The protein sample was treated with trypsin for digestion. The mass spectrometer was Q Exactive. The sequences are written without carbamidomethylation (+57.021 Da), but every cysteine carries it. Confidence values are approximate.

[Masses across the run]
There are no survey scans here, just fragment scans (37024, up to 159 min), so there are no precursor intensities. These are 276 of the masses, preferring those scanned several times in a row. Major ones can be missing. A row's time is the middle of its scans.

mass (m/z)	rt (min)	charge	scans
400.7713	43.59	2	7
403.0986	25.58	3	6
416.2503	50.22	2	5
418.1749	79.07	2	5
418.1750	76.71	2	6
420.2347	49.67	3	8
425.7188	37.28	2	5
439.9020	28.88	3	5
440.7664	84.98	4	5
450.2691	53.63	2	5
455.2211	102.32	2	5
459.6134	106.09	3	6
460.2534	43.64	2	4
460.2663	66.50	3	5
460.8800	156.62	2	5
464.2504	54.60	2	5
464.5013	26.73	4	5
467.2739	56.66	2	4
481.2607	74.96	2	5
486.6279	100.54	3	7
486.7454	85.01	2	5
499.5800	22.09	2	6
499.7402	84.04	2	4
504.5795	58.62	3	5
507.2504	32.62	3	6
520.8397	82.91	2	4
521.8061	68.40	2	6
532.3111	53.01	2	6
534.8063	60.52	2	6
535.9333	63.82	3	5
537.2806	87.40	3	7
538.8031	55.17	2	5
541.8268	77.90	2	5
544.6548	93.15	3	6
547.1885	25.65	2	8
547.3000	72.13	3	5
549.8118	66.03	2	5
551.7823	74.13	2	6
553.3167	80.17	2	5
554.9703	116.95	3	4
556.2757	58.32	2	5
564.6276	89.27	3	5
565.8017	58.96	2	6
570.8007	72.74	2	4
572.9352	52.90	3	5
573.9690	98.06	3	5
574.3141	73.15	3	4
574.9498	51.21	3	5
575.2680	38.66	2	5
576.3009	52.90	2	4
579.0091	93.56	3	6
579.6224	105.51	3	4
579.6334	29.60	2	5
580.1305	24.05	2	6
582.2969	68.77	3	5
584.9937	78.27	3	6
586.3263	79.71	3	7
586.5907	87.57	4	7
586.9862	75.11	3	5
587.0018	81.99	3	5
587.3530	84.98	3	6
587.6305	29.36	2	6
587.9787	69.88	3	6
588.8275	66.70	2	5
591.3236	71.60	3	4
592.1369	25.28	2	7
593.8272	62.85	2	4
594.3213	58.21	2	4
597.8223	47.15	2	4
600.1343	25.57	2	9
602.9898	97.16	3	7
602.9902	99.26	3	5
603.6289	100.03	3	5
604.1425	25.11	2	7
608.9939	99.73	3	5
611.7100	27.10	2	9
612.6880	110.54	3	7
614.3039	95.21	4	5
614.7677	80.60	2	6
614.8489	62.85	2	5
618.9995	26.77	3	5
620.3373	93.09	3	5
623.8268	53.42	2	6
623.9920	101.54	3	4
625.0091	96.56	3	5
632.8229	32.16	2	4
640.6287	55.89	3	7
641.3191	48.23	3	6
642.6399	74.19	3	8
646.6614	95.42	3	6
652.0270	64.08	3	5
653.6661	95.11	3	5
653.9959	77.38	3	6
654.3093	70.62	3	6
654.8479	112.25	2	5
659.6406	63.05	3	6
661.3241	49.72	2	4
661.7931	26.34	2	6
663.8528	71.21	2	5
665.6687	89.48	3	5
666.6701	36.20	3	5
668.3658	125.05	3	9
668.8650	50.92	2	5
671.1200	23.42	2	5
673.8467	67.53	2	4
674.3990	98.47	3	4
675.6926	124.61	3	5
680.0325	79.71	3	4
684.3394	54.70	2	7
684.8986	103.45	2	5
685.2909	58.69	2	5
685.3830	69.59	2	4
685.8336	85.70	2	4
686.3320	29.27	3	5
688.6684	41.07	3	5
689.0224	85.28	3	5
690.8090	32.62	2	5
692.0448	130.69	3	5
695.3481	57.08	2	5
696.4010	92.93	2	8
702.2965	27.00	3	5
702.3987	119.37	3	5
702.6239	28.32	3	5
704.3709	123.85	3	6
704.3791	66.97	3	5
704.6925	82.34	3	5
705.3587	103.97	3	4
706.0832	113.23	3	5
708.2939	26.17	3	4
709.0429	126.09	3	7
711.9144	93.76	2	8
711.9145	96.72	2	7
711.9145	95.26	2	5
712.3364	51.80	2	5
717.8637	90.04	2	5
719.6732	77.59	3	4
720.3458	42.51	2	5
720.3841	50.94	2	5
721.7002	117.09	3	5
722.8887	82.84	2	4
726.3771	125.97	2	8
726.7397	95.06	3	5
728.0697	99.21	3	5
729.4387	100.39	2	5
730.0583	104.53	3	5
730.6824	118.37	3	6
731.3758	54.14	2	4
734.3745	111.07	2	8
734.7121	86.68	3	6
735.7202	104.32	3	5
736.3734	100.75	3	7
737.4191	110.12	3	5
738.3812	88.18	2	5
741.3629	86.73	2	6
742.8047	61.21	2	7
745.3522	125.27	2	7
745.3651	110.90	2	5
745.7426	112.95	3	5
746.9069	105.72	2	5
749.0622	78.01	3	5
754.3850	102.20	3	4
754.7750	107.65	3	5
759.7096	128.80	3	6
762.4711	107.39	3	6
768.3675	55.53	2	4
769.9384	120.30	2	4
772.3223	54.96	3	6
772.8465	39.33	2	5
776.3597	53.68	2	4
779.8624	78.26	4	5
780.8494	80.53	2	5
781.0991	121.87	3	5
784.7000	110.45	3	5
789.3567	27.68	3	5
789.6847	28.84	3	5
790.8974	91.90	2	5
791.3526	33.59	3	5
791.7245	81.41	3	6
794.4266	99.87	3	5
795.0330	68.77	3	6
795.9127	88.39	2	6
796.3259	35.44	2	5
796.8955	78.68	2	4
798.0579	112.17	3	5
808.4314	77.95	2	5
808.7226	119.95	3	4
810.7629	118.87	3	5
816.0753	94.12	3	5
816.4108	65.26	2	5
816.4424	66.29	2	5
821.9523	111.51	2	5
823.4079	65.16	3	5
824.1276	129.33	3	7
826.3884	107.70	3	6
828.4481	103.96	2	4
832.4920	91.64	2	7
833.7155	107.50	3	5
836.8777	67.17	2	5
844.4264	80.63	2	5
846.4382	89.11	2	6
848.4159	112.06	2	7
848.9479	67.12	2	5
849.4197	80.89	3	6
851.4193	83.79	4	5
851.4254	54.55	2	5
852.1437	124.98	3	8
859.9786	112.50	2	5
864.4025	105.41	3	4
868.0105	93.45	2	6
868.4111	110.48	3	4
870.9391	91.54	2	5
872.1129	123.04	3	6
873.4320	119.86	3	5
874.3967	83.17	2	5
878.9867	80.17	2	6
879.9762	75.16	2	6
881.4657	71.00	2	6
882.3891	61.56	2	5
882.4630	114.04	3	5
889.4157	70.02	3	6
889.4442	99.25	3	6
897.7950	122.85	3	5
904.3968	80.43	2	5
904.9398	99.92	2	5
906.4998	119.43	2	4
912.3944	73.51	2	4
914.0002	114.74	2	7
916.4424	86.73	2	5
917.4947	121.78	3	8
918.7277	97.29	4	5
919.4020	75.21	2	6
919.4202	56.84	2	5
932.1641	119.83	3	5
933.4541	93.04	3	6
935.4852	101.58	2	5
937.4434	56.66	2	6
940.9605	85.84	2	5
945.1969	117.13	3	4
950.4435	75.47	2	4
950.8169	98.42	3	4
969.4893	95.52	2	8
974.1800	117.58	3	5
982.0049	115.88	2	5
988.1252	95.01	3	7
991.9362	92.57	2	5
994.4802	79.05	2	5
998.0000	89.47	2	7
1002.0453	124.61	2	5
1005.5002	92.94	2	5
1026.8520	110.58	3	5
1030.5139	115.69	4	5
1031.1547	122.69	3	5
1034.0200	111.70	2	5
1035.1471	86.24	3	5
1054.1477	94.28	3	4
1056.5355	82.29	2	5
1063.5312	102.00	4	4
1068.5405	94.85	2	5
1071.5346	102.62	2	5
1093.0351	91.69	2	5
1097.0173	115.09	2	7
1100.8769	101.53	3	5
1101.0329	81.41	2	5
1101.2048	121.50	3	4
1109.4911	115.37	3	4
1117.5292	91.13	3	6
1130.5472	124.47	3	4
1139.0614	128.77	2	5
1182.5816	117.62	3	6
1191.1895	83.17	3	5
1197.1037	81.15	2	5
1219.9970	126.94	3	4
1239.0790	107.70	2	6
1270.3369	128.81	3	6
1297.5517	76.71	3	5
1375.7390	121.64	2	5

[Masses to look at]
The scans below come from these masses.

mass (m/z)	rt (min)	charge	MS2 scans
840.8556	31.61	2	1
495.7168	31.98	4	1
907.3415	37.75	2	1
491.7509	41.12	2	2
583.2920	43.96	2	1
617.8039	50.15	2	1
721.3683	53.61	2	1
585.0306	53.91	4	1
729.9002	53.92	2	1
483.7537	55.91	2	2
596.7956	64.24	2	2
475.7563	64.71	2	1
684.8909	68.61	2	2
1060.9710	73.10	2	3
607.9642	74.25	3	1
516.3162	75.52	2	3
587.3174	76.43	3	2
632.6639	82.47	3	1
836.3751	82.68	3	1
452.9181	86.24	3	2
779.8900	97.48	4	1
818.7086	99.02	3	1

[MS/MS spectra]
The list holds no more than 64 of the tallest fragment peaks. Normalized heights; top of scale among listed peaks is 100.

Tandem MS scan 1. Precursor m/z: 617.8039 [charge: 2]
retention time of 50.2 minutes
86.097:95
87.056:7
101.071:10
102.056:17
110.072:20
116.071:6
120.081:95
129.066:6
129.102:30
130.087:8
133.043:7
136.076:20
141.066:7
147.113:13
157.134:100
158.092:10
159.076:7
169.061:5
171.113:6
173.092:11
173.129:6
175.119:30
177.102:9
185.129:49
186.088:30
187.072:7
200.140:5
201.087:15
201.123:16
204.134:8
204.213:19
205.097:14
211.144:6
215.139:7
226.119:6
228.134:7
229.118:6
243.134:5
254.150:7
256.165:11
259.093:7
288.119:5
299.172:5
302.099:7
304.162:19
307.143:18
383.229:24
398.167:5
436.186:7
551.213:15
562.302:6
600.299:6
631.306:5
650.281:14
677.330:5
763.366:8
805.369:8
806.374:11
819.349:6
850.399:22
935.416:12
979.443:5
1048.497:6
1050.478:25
Peak assignments: 147.113 -> y1 +K | 307.143 -> y2 +C | 436.186 -> y3 +E | 551.213 -> y4 +D | 650.281 -> y5 +V | 763.366 -> y6 +L | 850.399 -> y7 +S | 979.443 -> y8 +E | 1050.478 -> y9 +A | 185.129 -> b2 +AI | 256.165 -> b3 +A | 129.102 -> y1-H2O | 130.087 -> y1-NH3 | 157.134 -> a2 | 288.119 -> int. AES | 86.097 -> imm(L/I) | 102.056 -> imm(E) | 133.043 -> imm(C(cam))
Best hit: AIAESLVDECK
Probability: 0.99

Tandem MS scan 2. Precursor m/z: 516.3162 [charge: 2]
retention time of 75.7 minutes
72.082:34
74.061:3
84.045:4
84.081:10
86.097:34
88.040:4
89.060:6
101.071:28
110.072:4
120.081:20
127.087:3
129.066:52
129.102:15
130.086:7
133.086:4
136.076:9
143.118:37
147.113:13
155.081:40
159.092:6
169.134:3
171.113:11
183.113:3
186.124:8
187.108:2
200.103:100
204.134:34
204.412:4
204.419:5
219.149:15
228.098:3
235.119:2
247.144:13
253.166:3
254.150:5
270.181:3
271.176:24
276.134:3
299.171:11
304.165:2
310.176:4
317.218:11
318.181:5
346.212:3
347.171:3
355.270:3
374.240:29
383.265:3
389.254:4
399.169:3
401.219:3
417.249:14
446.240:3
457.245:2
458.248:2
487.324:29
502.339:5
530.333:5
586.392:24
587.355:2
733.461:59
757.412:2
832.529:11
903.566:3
Peak assignments: 147.113 -> y1 +K | 204.134 -> y2 +G | 317.218 -> y3 +I | 374.240 -> y4 +G | 487.324 -> y5 +L | 586.392 -> y6 +V | 733.461 -> y7 +F | 832.529 -> y8 +V | 903.566 -> y9 +A | 129.066 -> b2 +GA | 200.103 -> b3 +A | 299.171 -> b4 +V | 446.240 -> b5 +F | 129.102 -> y1-H2O | 130.086 -> y1-NH3 | 186.124 -> y2-H2O | 187.108 -> y2-NH3 | 101.071 -> a2 | 271.176 -> a4 | 143.118 -> int. AV-CO | 171.113 -> int. AV | 219.149 -> int. VF-CO | 247.144 -> int. VF | 270.181 -> int. VLG | 318.181 -> int. AVF | 346.212 -> int. VFV | 383.265 -> int. VLGI | 417.249 -> int. AVFV | 72.082 -> imm(V) | 84.081 -> imm(K-NH3) | 86.097 -> imm(L/I) | 120.081 -> imm(F)
Best hit: GAAVFVLGIGK
Probability: 0.99

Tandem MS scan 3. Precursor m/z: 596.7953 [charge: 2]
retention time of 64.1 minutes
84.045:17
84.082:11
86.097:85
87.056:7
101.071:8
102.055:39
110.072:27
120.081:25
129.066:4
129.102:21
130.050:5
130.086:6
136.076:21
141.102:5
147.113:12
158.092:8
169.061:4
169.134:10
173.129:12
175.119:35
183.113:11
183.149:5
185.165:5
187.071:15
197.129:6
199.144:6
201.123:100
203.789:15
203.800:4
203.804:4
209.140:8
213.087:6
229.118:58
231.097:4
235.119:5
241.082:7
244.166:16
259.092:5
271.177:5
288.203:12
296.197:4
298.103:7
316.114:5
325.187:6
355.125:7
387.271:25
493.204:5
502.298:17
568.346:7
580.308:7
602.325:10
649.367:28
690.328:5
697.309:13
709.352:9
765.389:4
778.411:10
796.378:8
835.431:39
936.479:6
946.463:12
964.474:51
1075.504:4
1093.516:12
Peak assignments: 175.119 -> y1 +R | 288.203 -> y2 +L | 387.271 -> y3 +V | 502.298 -> y4 +D | 649.367 -> y5 +F | 325.187 -> y5^2 | 778.411 -> y6 +E | 835.431 -> y7 +G | 964.474 -> y8 +E | 1093.516 -> y9 +E | 229.118 -> b2 +VE | 158.092 -> y1-NH3 | 271.177 -> y2-NH3 | 946.463 -> y8-H2O | 1075.504 -> y9-H2O | 201.123 -> a2 | 169.061 -> int. EG-H2O | 187.071 -> int. EG | 231.097 -> int. EE-CO | 241.082 -> int. EE-H2O | 259.092 -> int. EE | 298.103 -> int. EEG-H2O | 316.114 -> int. EEG | 84.045 -> imm(E-H2O) | 86.097 -> imm(L/I) | 102.055 -> imm(E) | 120.081 -> imm(F)
Best hit: VEEGEFDVLR
Probability: 0.99

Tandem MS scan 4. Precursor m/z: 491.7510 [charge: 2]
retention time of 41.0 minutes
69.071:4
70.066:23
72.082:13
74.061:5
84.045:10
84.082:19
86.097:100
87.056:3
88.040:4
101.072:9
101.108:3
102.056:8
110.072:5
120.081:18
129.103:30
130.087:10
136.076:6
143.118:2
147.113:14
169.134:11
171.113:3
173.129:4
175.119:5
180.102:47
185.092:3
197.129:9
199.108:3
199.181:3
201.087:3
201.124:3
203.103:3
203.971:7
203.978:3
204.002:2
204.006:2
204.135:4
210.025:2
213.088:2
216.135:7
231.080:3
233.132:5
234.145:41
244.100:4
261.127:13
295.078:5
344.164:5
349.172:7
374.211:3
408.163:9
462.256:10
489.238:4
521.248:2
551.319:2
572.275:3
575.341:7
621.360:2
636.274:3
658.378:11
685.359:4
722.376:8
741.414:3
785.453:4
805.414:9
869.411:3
Peak assignments: 147.113 -> y1 +K | 234.145 -> y2 +S | 349.172 -> y3 +D | 462.256 -> y4 +L | 575.341 -> y5 +I | 722.376 -> y6 +M(ox) | 869.411 -> y7 +M(ox) | 261.127 -> b2 +IM(ox) | 408.163 -> b3 +M(ox) | 521.248 -> b4 +I | 129.103 -> y1-H2O | 130.087 -> y1-NH3 | 216.135 -> y2-H2O | 658.378 -> y6-CH4SO | 805.414 -> y7-CH4SO | 197.129 -> b2-CH4SO | 344.164 -> b3-CH4SO | 685.359 -> b6-CH4SO | 233.132 -> a2 | 295.078 -> int. M(ox)M(ox) | 374.211 -> int. M(ox)IL | 489.238 -> int. M(ox)ILD | 84.082 -> imm(K-NH3) | 86.097 -> imm(L/I) | 88.040 -> imm(D) | 101.108 -> imm(K)
Best hit: IM(ox)M(ox)ILDSK
Probability: 0.99

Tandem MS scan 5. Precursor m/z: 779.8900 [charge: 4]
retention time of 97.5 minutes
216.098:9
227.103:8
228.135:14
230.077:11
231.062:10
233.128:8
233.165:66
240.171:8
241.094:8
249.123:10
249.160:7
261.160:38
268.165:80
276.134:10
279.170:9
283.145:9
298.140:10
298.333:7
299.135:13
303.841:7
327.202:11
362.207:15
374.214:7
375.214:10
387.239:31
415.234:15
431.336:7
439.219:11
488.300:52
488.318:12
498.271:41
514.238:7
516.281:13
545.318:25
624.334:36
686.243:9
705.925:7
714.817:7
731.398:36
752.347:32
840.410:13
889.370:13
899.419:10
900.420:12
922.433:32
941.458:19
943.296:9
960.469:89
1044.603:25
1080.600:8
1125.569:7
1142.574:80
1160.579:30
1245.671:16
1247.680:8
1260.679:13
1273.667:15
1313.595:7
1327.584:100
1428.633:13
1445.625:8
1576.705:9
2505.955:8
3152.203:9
Peak assignments: 439.219 -> y3 +YEK | 624.334 -> y5 +GK | 840.410 -> y7 +TD | 941.458 -> y8 +T | 1327.584 -> y11 +PEC | 1428.633 -> y12 +T | 714.817 -> y12^2 | 375.214 -> b3 +RFA | 488.300 -> b4 +L | 545.318 -> b5 +G | 731.398 -> b6 +W | 960.469 -> b8 +ND | 1160.579 -> b10 +IS | 1273.667 -> b11 +I | 1142.574 -> b10-H2O | 1245.671 -> a11 | 227.103 -> int. PE | 230.077 -> int. ND | 233.165 -> int. LF-CO | 249.123 -> int. FT | 261.160 -> int. LF | 268.165 -> int. IPG | 362.207 -> int. LFT | 415.234 -> int. PGLF | 516.281 -> int. PGLFT
Best hit: RFALGWNDISIPGLFTPECTTDGKYEK isolated at M+1
Probability: 0.99

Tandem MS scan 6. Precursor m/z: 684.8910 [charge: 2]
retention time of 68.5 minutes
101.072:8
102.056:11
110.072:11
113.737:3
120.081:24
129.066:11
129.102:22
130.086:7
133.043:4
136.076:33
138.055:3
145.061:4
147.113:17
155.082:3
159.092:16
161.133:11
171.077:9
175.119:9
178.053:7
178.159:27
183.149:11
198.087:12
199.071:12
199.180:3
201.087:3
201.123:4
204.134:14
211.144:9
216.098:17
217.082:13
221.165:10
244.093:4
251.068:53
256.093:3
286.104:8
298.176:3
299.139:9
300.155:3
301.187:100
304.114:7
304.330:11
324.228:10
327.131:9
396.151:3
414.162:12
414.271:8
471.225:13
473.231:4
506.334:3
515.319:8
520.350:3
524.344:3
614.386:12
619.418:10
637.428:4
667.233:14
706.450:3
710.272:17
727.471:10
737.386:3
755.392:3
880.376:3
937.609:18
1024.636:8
Peak assignments: 147.113 -> y1 +K | 204.134 -> y2 +G | 301.187 -> y3 +P | 414.271 -> y4 +I | 515.319 -> y5 +T | 614.386 -> y6 +V | 727.471 -> y7 +L | 937.609 -> y9 +PL | 1024.636 -> y10 +S | 129.066 -> b2 +AG | 216.098 -> b3 +S | 755.392 -> b8 | 129.102 -> y1-H2O | 130.086 -> y1-NH3 | 198.087 -> b3-H2O | 327.131 -> b4-H2O | 414.162 -> b5-H2O | 737.386 -> b8-H2O | 101.072 -> a2 | 286.104 -> int. SES-H2O | 298.176 -> int. SPL | 304.114 -> int. SES | 324.228 -> int. PLL | 524.344 -> int. PLLVT | 637.428 -> int. PLLVTI | 102.056 -> imm(E)
Best hit: AGSESPLLVTIPGK
Probability: 0.99

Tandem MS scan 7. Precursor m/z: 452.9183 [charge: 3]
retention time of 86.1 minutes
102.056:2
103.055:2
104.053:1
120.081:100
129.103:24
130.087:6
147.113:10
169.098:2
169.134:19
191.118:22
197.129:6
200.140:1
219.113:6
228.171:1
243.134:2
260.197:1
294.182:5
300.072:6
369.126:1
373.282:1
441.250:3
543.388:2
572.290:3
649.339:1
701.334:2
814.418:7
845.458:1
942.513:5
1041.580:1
Peak assignments: 147.113 -> y1 +K | 294.182 -> y2 +F | 441.250 -> y3 +F | 572.290 -> y4 +M | 701.334 -> y5 +E | 814.418 -> y6 +L | 942.513 -> y7 +K | 1041.580 -> y8 +V | 219.113 -> b2 +FA | 129.103 -> y1-H2O | 130.087 -> y1-NH3 | 191.118 -> a2 | 169.098 -> int. AP | 169.134 -> int. PV-CO | 197.129 -> int. PV | 228.171 -> int. VK | 243.134 -> int. LE | 102.056 -> imm(E) | 104.053 -> imm(M) | 120.081 -> imm(F)
Best hit: FAPVKLEMFFK
Probability: 0.99

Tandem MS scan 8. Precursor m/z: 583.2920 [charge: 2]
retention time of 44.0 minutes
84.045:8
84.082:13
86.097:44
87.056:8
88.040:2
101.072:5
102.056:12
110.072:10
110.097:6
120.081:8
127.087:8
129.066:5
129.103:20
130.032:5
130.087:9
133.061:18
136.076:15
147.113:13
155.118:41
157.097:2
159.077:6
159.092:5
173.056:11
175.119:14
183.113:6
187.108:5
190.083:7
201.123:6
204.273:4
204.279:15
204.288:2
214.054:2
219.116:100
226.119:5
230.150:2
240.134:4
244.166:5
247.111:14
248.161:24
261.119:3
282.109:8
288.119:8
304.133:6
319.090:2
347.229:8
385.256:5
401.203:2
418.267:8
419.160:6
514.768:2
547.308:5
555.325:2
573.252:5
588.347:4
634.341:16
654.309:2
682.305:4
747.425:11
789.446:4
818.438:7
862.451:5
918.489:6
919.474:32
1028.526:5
Peak assignments: 147.113 -> y1 +K | 248.161 -> y2 +T | 347.229 -> y3 +V | 418.267 -> y4 +A | 547.308 -> y5 +E | 634.341 -> y6 +S | 747.425 -> y7 +I | 862.451 -> y8 +D | 919.474 -> y9 +G | 247.111 -> b2 +M(ox)V | 304.133 -> b3 +G | 419.160 -> b4 +D | 129.103 -> y1-H2O | 130.087 -> y1-NH3 | 230.150 -> y2-H2O | 183.113 -> b2-CH4SO | 240.134 -> b3-CH4SO | 219.116 -> a2 | 157.097 -> int. VG | 173.056 -> int. GD | 201.123 -> int. IS | 288.119 -> int. SEA | 401.203 -> int. ISEA | 84.045 -> imm(E-H2O) | 84.082 -> imm(K-NH3) | 86.097 -> imm(L/I) | 88.040 -> imm(D) | 102.056 -> imm(E)
Best hit: M(ox)VGDISEAVTK
Probability: 0.99

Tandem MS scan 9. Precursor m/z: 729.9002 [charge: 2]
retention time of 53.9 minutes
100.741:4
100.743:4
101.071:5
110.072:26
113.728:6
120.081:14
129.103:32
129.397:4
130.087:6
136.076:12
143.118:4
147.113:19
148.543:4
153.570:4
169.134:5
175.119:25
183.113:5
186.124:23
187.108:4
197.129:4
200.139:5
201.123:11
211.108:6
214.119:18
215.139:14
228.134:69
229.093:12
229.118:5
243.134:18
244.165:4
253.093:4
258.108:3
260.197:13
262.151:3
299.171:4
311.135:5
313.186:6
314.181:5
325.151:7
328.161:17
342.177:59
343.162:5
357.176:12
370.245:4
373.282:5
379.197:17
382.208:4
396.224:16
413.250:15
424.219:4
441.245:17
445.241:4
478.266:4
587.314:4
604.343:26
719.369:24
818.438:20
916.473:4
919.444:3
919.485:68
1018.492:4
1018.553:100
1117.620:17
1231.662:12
Peak assignments: 175.119 -> y1 +R | 262.151 -> y2 +S | 604.343 -> y5 +QTI | 719.369 -> y6 +D | 818.438 -> y7 +V | 919.485 -> y8 +T | 1018.553 -> y9 +V | 1117.620 -> y10 +V | 1231.662 -> y11 +N | 228.134 -> b2 +LN | 342.177 -> b3 +N | 441.245 -> b4 +V | 587.314 -> y5-NH3 | 211.108 -> b2-NH3 | 325.151 -> b3-NH3 | 424.219 -> b4-NH3 | 200.139 -> a2 | 314.181 -> a3 | 413.250 -> a4 | 183.113 -> int. VT-H2O | 186.124 -> int. NV-CO | 197.129 -> int. TI-H2O | 201.123 -> int. VT | 214.119 -> int. NV | 215.139 -> int. TI | 229.093 -> int. NN | 313.186 -> int. NVV | 328.161 -> int. NNV | 343.162 -> int. VDQ | 101.071 -> imm(Q)
Best hit: LNNVVTVDQTISR
Probability: 0.99

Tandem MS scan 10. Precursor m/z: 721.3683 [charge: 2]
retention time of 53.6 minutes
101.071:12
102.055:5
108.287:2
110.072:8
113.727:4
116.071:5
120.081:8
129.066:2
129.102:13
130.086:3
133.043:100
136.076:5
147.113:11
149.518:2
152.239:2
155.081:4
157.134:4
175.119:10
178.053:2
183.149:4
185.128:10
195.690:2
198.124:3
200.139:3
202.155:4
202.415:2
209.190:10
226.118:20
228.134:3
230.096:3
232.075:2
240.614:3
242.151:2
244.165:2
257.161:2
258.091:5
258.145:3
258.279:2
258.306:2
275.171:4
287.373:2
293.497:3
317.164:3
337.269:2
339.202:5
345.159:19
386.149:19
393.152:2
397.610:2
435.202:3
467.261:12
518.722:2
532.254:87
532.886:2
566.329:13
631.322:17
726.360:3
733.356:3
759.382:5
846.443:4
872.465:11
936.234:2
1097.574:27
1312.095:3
Peak assignments: 147.113 -> y1 +K | 275.171 -> y2 +Q | 435.202 -> y3 +C | 532.254 -> y4 +P | 631.322 -> y5 +V | 759.382 -> y6 +Q | 872.465 -> y7 +L | 1097.574 -> y9 +PQ | 185.128 -> b2 +LA | 345.159 -> b3 +C | 129.102 -> y1-H2O | 130.086 -> y1-NH3 | 257.161 -> y2-H2O | 258.145 -> y2-NH3 | 157.134 -> a2 | 317.164 -> a3 | 339.202 -> int. PQL | 386.149 -> int. CPQ | 467.261 -> int. PQLQ | 566.329 -> int. PQLQV | 101.071 -> imm(Q) | 133.043 -> imm(C(cam))
Best hit: LACPQLQVPCQK
Probability: 0.99

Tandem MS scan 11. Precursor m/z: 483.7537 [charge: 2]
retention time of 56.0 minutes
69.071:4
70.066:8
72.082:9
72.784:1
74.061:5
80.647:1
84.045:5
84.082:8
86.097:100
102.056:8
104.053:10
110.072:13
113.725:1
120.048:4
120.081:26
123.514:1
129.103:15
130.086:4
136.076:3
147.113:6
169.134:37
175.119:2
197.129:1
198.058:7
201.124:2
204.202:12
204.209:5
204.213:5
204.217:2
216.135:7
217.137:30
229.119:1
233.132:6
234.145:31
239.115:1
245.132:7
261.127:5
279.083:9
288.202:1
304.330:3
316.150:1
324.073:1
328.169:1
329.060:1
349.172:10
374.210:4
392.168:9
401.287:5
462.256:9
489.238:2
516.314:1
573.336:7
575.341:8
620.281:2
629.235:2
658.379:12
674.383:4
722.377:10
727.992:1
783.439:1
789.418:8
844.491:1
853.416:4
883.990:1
Relative to scan 4, the neutral mass is about 15.99 Da lighter. The peaks in common include that scan's y1, y2, y3, y4, y5 and y6. Moved by the same mass: that scan's b2 to 245.132, b3 to 392.168, y7 to 853.416.
Peak assignments: 147.113 -> y1 +K | 234.145 -> y2 +S | 349.172 -> y3 +D | 462.256 -> y4 +L | 575.341 -> y5 +I | 722.377 -> y6 +M(ox) | 853.416 -> y7 +M | 245.132 -> b2 +IM | 392.168 -> b3 +M(ox) | 129.103 -> y1-H2O | 130.086 -> y1-NH3 | 216.135 -> y2-H2O | 658.379 -> y6-CH4SO | 789.418 -> y7-CH4SO | 328.169 -> b3-CH4SO | 217.137 -> a2 | 201.124 -> int. LD-CO | 229.119 -> int. LD | 233.132 -> int. M(ox)I-CO | 261.127 -> int. M(ox)I | 279.083 -> int. MM(ox) | 316.150 -> int. LDS | 374.210 -> int. M(ox)IL | 489.238 -> int. M(ox)ILD | 84.082 -> imm(K-NH3) | 86.097 -> imm(L/I) | 104.053 -> imm(M)
Best hit: IMM(ox)ILDSK
Probability: 0.99

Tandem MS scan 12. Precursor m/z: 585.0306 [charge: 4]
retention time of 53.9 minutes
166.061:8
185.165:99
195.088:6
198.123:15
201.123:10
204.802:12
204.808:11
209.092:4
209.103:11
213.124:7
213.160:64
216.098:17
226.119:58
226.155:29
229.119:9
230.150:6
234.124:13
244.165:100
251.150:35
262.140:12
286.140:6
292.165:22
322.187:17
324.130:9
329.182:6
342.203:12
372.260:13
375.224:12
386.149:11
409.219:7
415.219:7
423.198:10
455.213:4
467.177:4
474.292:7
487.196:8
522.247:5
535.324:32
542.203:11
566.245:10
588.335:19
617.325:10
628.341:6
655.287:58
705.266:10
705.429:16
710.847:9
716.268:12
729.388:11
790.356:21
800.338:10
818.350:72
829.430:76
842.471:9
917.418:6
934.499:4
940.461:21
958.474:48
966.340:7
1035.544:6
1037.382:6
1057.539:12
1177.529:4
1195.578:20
Peak assignments: 244.165 -> y2 +PK | 372.260 -> y3 +K | 535.324 -> y4 +Y | 705.429 -> y6 +GI | 934.499 -> y8 +ND | 1035.544 -> y9 +T | 1195.578 -> y10 +C | 710.847 -> y12^2 +PQ | 251.150 -> b2 +IH | 322.187 -> b3 +A | 409.219 -> b4 +S | 655.287 -> b6 +MD | 818.350 -> b7 +Y | 917.418 -> b8 +V | 226.155 -> y2-H2O | 522.247 -> b5-H2O | 800.338 -> b7-H2O | 790.356 -> a7 | 286.140 -> int. DGI | 386.149 -> int. PQC | 487.196 -> int. PQCT | 716.268 -> int. PQCTND
Best hit: IHASMDYVPQCTNDGIYKPK
Probability: 0.99
Likely interfering peptide: IVEPEEVIDK (2+), giving 213.160 -> b2 | 262.140 -> y2 | 342.203 -> b3 | 375.224 -> y3 | 474.292 -> y4 | 829.430 -> y7 | 958.474 -> y8 | 1057.539 -> y9

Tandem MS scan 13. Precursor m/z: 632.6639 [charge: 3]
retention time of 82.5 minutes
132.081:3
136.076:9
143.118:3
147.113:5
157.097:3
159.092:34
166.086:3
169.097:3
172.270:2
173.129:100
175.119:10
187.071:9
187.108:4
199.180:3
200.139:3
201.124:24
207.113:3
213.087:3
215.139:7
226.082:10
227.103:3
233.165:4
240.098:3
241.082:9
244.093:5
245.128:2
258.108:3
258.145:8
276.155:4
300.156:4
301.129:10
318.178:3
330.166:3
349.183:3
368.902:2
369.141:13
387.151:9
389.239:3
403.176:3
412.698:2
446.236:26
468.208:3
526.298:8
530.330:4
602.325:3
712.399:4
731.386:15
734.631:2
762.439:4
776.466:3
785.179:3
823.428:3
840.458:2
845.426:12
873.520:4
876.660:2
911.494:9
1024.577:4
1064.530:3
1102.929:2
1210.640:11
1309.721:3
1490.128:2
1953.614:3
Peak assignments: 147.113 -> y1 +K | 276.155 -> y2 +E | 389.239 -> y3 +L | 526.298 -> y4 +H | 712.399 -> y6 +SV | 840.458 -> y7 +Q | 911.494 -> y8 +A | 1024.577 -> y9 +I | 1210.640 -> y11 +GE | 1309.721 -> y12 +V | 201.124 -> b2 +SI | 330.166 -> b3 +E | 258.145 -> y2-H2O | 823.428 -> y7-NH3 | 173.129 -> a2 | 157.097 -> int. VG | 169.097 -> int. SV-H2O | 187.071 -> int. GE | 187.108 -> int. SV | 240.098 -> int. EQ-H2O | 258.108 -> int. EQ | 300.156 -> int. GEI | 369.141 -> int. EEQ-H2O | 387.151 -> int. EEQ
Best hit: SIEEQVGEIAQSVHLEK
Probability: 0.99

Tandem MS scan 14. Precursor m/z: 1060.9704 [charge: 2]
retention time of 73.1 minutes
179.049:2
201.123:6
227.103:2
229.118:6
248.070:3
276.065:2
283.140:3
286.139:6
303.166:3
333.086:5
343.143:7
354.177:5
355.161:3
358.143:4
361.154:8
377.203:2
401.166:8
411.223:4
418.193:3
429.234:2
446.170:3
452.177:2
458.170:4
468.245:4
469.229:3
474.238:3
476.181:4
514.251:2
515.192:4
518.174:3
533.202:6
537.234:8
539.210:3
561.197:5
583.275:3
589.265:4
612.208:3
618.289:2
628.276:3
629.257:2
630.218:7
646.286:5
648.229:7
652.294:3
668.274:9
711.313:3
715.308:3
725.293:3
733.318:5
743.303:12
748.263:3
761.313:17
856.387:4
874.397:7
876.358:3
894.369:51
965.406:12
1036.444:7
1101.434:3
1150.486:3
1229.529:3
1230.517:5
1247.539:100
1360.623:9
Peak assignments: -
Best hit: none found

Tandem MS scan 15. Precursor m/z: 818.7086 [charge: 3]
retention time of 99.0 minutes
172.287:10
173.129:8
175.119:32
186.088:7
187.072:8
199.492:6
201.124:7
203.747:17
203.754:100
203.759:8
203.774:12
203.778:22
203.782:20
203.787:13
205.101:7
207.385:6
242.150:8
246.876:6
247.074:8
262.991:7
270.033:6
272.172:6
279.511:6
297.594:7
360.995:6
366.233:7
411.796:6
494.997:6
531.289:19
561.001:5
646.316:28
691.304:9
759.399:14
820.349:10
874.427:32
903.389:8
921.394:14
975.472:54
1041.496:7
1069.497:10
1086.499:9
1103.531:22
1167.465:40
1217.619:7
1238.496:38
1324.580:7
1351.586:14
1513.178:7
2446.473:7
Peak assignments: 175.119 -> y1 +R | 531.289 -> y4 +NLE | 646.316 -> y5 +D | 759.399 -> y6 +I | 874.427 -> y7 +D | 975.472 -> y8 +T | 1103.531 -> y9 +Q | 691.304 -> b5 | 820.349 -> b6 +E | 921.394 -> b7 +T | 1167.465 -> b9 +MD | 1238.496 -> b10 +A | 1351.586 -> b11 +L | 1086.499 -> y9-NH3 | 903.389 -> b7-H2O | 187.072 -> int. DA | 242.150 -> int. LQ | 247.074 -> int. MD
Best hit: EREFEETMDALQTDIDNLER
Probability: 0.99

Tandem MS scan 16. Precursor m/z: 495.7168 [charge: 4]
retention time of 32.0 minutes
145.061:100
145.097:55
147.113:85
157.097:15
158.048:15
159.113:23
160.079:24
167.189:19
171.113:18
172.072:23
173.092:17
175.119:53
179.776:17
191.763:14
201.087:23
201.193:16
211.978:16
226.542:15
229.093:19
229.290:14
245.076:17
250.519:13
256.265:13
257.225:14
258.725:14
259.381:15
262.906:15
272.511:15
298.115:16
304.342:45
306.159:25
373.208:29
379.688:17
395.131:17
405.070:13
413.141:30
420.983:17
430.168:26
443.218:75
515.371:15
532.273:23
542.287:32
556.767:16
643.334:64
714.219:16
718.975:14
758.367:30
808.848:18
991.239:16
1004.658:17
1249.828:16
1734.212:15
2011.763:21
Peak assignments: 175.119 -> y1 +R | 306.159 -> y2 +M | 443.218 -> y3 +H | 542.287 -> y4 +V | 643.334 -> y5 +T | 556.767 -> y10^2 | 145.061 -> b2 +SG | 430.168 -> b6 | 298.115 -> b5-H2O | 413.141 -> b6-NH3 | 172.072 -> int. GGG | 229.093 -> int. GGN
Best hit: SGGGGNFGSM(ox)SSTGHTVHMR
Probability: 0.90

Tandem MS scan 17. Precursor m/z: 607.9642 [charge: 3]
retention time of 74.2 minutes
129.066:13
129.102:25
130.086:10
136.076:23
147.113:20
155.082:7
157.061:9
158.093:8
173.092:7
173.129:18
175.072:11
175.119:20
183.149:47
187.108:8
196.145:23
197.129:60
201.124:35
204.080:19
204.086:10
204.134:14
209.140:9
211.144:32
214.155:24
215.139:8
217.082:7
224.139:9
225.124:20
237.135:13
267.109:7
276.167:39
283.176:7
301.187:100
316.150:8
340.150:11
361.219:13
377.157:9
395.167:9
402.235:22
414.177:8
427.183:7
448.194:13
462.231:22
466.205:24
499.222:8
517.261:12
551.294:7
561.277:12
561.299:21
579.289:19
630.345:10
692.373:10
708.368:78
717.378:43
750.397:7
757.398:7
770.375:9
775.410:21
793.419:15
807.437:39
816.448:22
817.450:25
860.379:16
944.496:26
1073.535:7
Peak assignments: 175.119 -> y1 +R | 276.167 -> y2 +T | 462.231 -> y4 +GE | 561.299 -> y5 +V | 708.368 -> y6 +F | 807.437 -> y7 +V | 944.496 -> y8 +H | 1073.535 -> y9 +E | 158.093 -> y1-NH3 | 224.139 -> b2-H2O | 225.124 -> b2-NH3 | 340.150 -> b3-NH3 | 427.183 -> b4-NH3 | 860.379 -> b8-H2O | 499.222 -> b9-H2O^2 | 214.155 -> a2 | 316.150 -> int. LDS | 414.177 -> int. FEH
Best hit: QLDSSAFEHVFVGETR
Probability: 0.99
Likely interfering peptide: EAGHAILTPLVSLDTPGK (3+), giving 147.113 -> y1 | 204.134 -> y2 | 301.187 -> y3 | 395.167 -> b4 | 402.235 -> y4 | 466.205 -> b5 | 517.261 -> y5 | 579.289 -> b6 | 630.345 -> y6 | 692.373 -> b7 | 717.378 -> y7 | 793.419 -> b8 | 816.448 -> y8

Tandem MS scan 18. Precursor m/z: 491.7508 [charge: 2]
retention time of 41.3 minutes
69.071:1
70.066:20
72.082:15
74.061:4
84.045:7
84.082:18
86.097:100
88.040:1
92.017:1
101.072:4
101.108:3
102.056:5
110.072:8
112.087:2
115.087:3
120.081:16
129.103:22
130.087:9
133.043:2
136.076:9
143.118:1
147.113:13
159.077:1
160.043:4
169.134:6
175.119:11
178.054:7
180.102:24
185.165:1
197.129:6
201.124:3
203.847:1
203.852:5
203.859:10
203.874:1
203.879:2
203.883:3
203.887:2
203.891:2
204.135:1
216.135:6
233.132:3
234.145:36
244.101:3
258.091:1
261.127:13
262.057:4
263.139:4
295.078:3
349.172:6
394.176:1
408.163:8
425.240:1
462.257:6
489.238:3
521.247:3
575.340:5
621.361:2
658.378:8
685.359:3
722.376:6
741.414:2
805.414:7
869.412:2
Same precursor as scan 4 and at about the same time. Shared peaks include that scan's b4, y1, y2, y3, y4, y5, y6 and y7.
Peak assignments: 147.113 -> y1 +K | 234.145 -> y2 +S | 349.172 -> y3 +D | 462.257 -> y4 +L | 575.340 -> y5 +I | 722.376 -> y6 +M(ox) | 869.412 -> y7 +M(ox) | 261.127 -> b2 +IM(ox) | 408.163 -> b3 +M(ox) | 521.247 -> b4 +I | 129.103 -> y1-H2O | 130.087 -> y1-NH3 | 216.135 -> y2-H2O | 658.378 -> y6-CH4SO | 805.414 -> y7-CH4SO | 197.129 -> b2-CH4SO | 685.359 -> b6-CH4SO | 233.132 -> a2 | 295.078 -> int. M(ox)M(ox) | 489.238 -> int. M(ox)ILD | 84.082 -> imm(K-NH3) | 86.097 -> imm(L/I) | 88.040 -> imm(D) | 101.108 -> imm(K)
Best hit: IM(ox)M(ox)ILDSK
Probability: 0.99

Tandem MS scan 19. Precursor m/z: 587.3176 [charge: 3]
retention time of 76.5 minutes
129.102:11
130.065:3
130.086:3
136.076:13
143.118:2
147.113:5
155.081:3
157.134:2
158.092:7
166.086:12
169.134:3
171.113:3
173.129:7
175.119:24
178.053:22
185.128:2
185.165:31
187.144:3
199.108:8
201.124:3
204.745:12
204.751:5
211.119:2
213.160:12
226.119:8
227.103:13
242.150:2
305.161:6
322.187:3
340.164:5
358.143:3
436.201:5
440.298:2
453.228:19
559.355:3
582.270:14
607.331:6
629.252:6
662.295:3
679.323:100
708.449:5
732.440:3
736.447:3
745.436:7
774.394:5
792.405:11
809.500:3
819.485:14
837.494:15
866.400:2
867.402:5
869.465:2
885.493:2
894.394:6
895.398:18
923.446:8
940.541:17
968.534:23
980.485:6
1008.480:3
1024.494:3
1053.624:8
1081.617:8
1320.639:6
Peak assignments: 175.119 -> y1 +R | 322.187 -> y2 +F | 453.228 -> y3 +M | 582.270 -> y4 +E | 679.323 -> y5 +P | 340.164 -> y5^2 | 792.405 -> y6 +L | 923.446 -> y7 +M | 1024.494 -> y8 +T | 1320.639 -> y11 +PQA | 774.394 -> y13^2 +AR | 213.160 -> b2 +VL | 440.298 -> b4 +AR | 736.447 -> b7 +PQA | 837.494 -> b8 +T | 968.534 -> b9 +M | 1081.617 -> b10 +L | 158.092 -> y1-NH3 | 305.161 -> y2-NH3 | 436.201 -> y3-NH3 | 662.295 -> y5-NH3 | 819.485 -> b8-H2O | 185.165 -> a2 | 708.449 -> a7 | 809.500 -> a8 | 940.541 -> a9 | 1053.624 -> a10 | 157.134 -> int. LA-CO | 185.128 -> int. LA | 199.108 -> int. PE-CO | 226.119 -> int. PQ | 227.103 -> int. PE | 358.143 -> int. PEM
Best hit: VLARPQATMLPEMFR
Probability: 0.99

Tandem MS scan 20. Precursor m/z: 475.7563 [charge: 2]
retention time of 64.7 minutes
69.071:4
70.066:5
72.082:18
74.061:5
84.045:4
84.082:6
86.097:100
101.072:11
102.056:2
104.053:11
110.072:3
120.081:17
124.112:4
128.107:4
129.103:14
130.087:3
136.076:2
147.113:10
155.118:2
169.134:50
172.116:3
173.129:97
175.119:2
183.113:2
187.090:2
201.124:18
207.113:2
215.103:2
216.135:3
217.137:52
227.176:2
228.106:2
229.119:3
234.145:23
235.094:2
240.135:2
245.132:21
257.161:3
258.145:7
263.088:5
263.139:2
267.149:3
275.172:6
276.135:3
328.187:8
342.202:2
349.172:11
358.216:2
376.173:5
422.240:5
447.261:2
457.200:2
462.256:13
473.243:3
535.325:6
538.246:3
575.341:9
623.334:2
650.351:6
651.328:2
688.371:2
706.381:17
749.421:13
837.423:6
Relative to scan 11, this peptide measures about 15.99 Da lighter. The peaks in common include that scan's b2, y1, y2, y3, y4 and y5. Moved by the same mass: that scan's b3 to 376.173, y6 to 706.381, y7 to 837.423.
Peak assignments: 147.113 -> y1 +K | 234.145 -> y2 +S | 349.172 -> y3 +D | 462.256 -> y4 +L | 575.341 -> y5 +I | 706.381 -> y6 +M | 837.423 -> y7 +M | 245.132 -> b2 +IM | 376.173 -> b3 +M | 129.103 -> y1-H2O | 130.087 -> y1-NH3 | 216.135 -> y2-H2O | 688.371 -> y6-H2O | 217.137 -> a2 | 201.124 -> int. LD-CO | 227.176 -> int. IL | 229.119 -> int. LD | 235.094 -> int. MM-CO | 263.088 -> int. MM | 342.202 -> int. ILD | 358.216 -> int. MIL | 473.243 -> int. MILD | 84.082 -> imm(K-NH3) | 86.097 -> imm(L/I) | 104.053 -> imm(M)
Best hit: IMMILDSK
Probability: 0.99

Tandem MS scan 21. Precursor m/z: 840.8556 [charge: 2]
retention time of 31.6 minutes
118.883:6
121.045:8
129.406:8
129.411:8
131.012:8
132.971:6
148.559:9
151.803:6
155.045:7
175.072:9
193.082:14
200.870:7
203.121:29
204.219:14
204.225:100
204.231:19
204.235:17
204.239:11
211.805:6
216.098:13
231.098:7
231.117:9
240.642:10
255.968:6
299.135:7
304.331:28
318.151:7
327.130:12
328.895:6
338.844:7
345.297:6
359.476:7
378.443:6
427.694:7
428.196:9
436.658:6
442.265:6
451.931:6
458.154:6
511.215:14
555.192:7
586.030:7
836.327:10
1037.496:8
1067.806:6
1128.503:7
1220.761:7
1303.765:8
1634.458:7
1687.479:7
Peak assignments: 193.082 -> y2 +SS | 836.327 -> y8 | 231.117 -> b2 +MV | 318.151 -> b3 +S | 175.072 -> y2-H2O | 428.196 -> b4-H2O | 203.121 -> a2
Best hit: MVSQTNPSPNDSTESS
Probability: 0.85

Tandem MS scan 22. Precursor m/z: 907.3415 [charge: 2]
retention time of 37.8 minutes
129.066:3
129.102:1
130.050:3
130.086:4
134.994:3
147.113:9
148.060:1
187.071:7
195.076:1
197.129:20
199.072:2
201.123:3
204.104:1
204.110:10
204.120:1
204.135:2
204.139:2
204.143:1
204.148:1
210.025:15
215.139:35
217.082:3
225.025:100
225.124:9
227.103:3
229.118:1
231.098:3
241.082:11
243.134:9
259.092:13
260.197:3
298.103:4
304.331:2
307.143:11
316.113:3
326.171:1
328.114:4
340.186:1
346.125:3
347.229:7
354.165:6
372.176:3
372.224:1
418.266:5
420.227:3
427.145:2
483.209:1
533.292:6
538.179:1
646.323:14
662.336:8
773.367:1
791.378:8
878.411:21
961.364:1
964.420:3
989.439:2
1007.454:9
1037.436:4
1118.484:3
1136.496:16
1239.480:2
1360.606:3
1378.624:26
Peak assignments: 147.113 -> y1 +K | 307.143 -> y2 +C | 420.227 -> y3 +I | 646.323 -> y5 +PE | 964.420 -> y8 +CGT | 1239.480 -> y10 +CD | 259.092 -> b2 +EE | 316.113 -> b3 +G | 129.102 -> y1-H2O | 130.086 -> y1-NH3 | 241.082 -> b2-H2O | 298.103 -> b3-H2O | 427.145 -> b4-H2O | 231.098 -> a2
Best hit: EEGEECDCGTPEICK isolated at M+1
Probability: 0.99

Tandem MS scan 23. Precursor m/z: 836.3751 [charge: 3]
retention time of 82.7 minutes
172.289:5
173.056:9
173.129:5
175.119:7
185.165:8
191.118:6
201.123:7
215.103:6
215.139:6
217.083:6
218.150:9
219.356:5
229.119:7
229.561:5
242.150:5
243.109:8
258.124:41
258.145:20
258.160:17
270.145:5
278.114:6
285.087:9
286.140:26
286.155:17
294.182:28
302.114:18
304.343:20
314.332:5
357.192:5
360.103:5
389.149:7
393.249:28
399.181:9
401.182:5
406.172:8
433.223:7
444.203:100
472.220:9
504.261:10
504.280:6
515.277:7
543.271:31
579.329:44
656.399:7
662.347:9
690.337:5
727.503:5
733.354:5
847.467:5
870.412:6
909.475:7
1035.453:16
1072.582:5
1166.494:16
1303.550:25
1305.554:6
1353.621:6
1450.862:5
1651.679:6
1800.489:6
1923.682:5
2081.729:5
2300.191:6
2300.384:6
Peak assignments: 218.150 -> y2 +AK | 504.280 -> y5 +NTA | 1035.453 -> y10 | 1166.494 -> y11 +M | 1303.550 -> y12 +H | 173.056 -> b2 +DG | 286.140 -> b3 +L | 472.220 -> b4 +W | 201.123 -> y2-NH3 | 258.145 -> a3
Best hit: DGLWDVYNQIHMGNCAENTAAK
Probability: 0.90

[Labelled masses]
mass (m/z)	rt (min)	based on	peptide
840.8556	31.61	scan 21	MVSQTNPSPNDSTESS
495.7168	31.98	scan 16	SGGGGNFGSM(ox)SSTGHTVHMR
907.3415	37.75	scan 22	EEGEECDCGTPEICK isolated at M+1
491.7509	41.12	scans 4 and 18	IM(ox)M(ox)ILDSK
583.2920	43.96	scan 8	M(ox)VGDISEAVTK
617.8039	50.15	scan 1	AIAESLVDECK
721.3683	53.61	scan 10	LACPQLQVPCQK
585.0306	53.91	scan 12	IHASMDYVPQCTNDGIYKPK
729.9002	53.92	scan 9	LNNVVTVDQTISR
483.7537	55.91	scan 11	IMM(ox)ILDSK
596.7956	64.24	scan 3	VEEGEFDVLR
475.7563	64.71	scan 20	IMMILDSK
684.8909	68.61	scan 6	AGSESPLLVTIPGK
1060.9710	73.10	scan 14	unlabelled
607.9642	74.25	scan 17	QLDSSAFEHVFVGETR
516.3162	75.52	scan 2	GAAVFVLGIGK
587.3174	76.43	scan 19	VLARPQATMLPEMFR
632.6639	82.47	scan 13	SIEEQVGEIAQSVHLEK
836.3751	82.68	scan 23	DGLWDVYNQIHMGNCAENTAAK
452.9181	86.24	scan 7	FAPVKLEMFFK
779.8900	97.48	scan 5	RFALGWNDISIPGLFTPECTTDGKYEK isolated at M+1
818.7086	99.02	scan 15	EREFEETMDALQTDIDNLER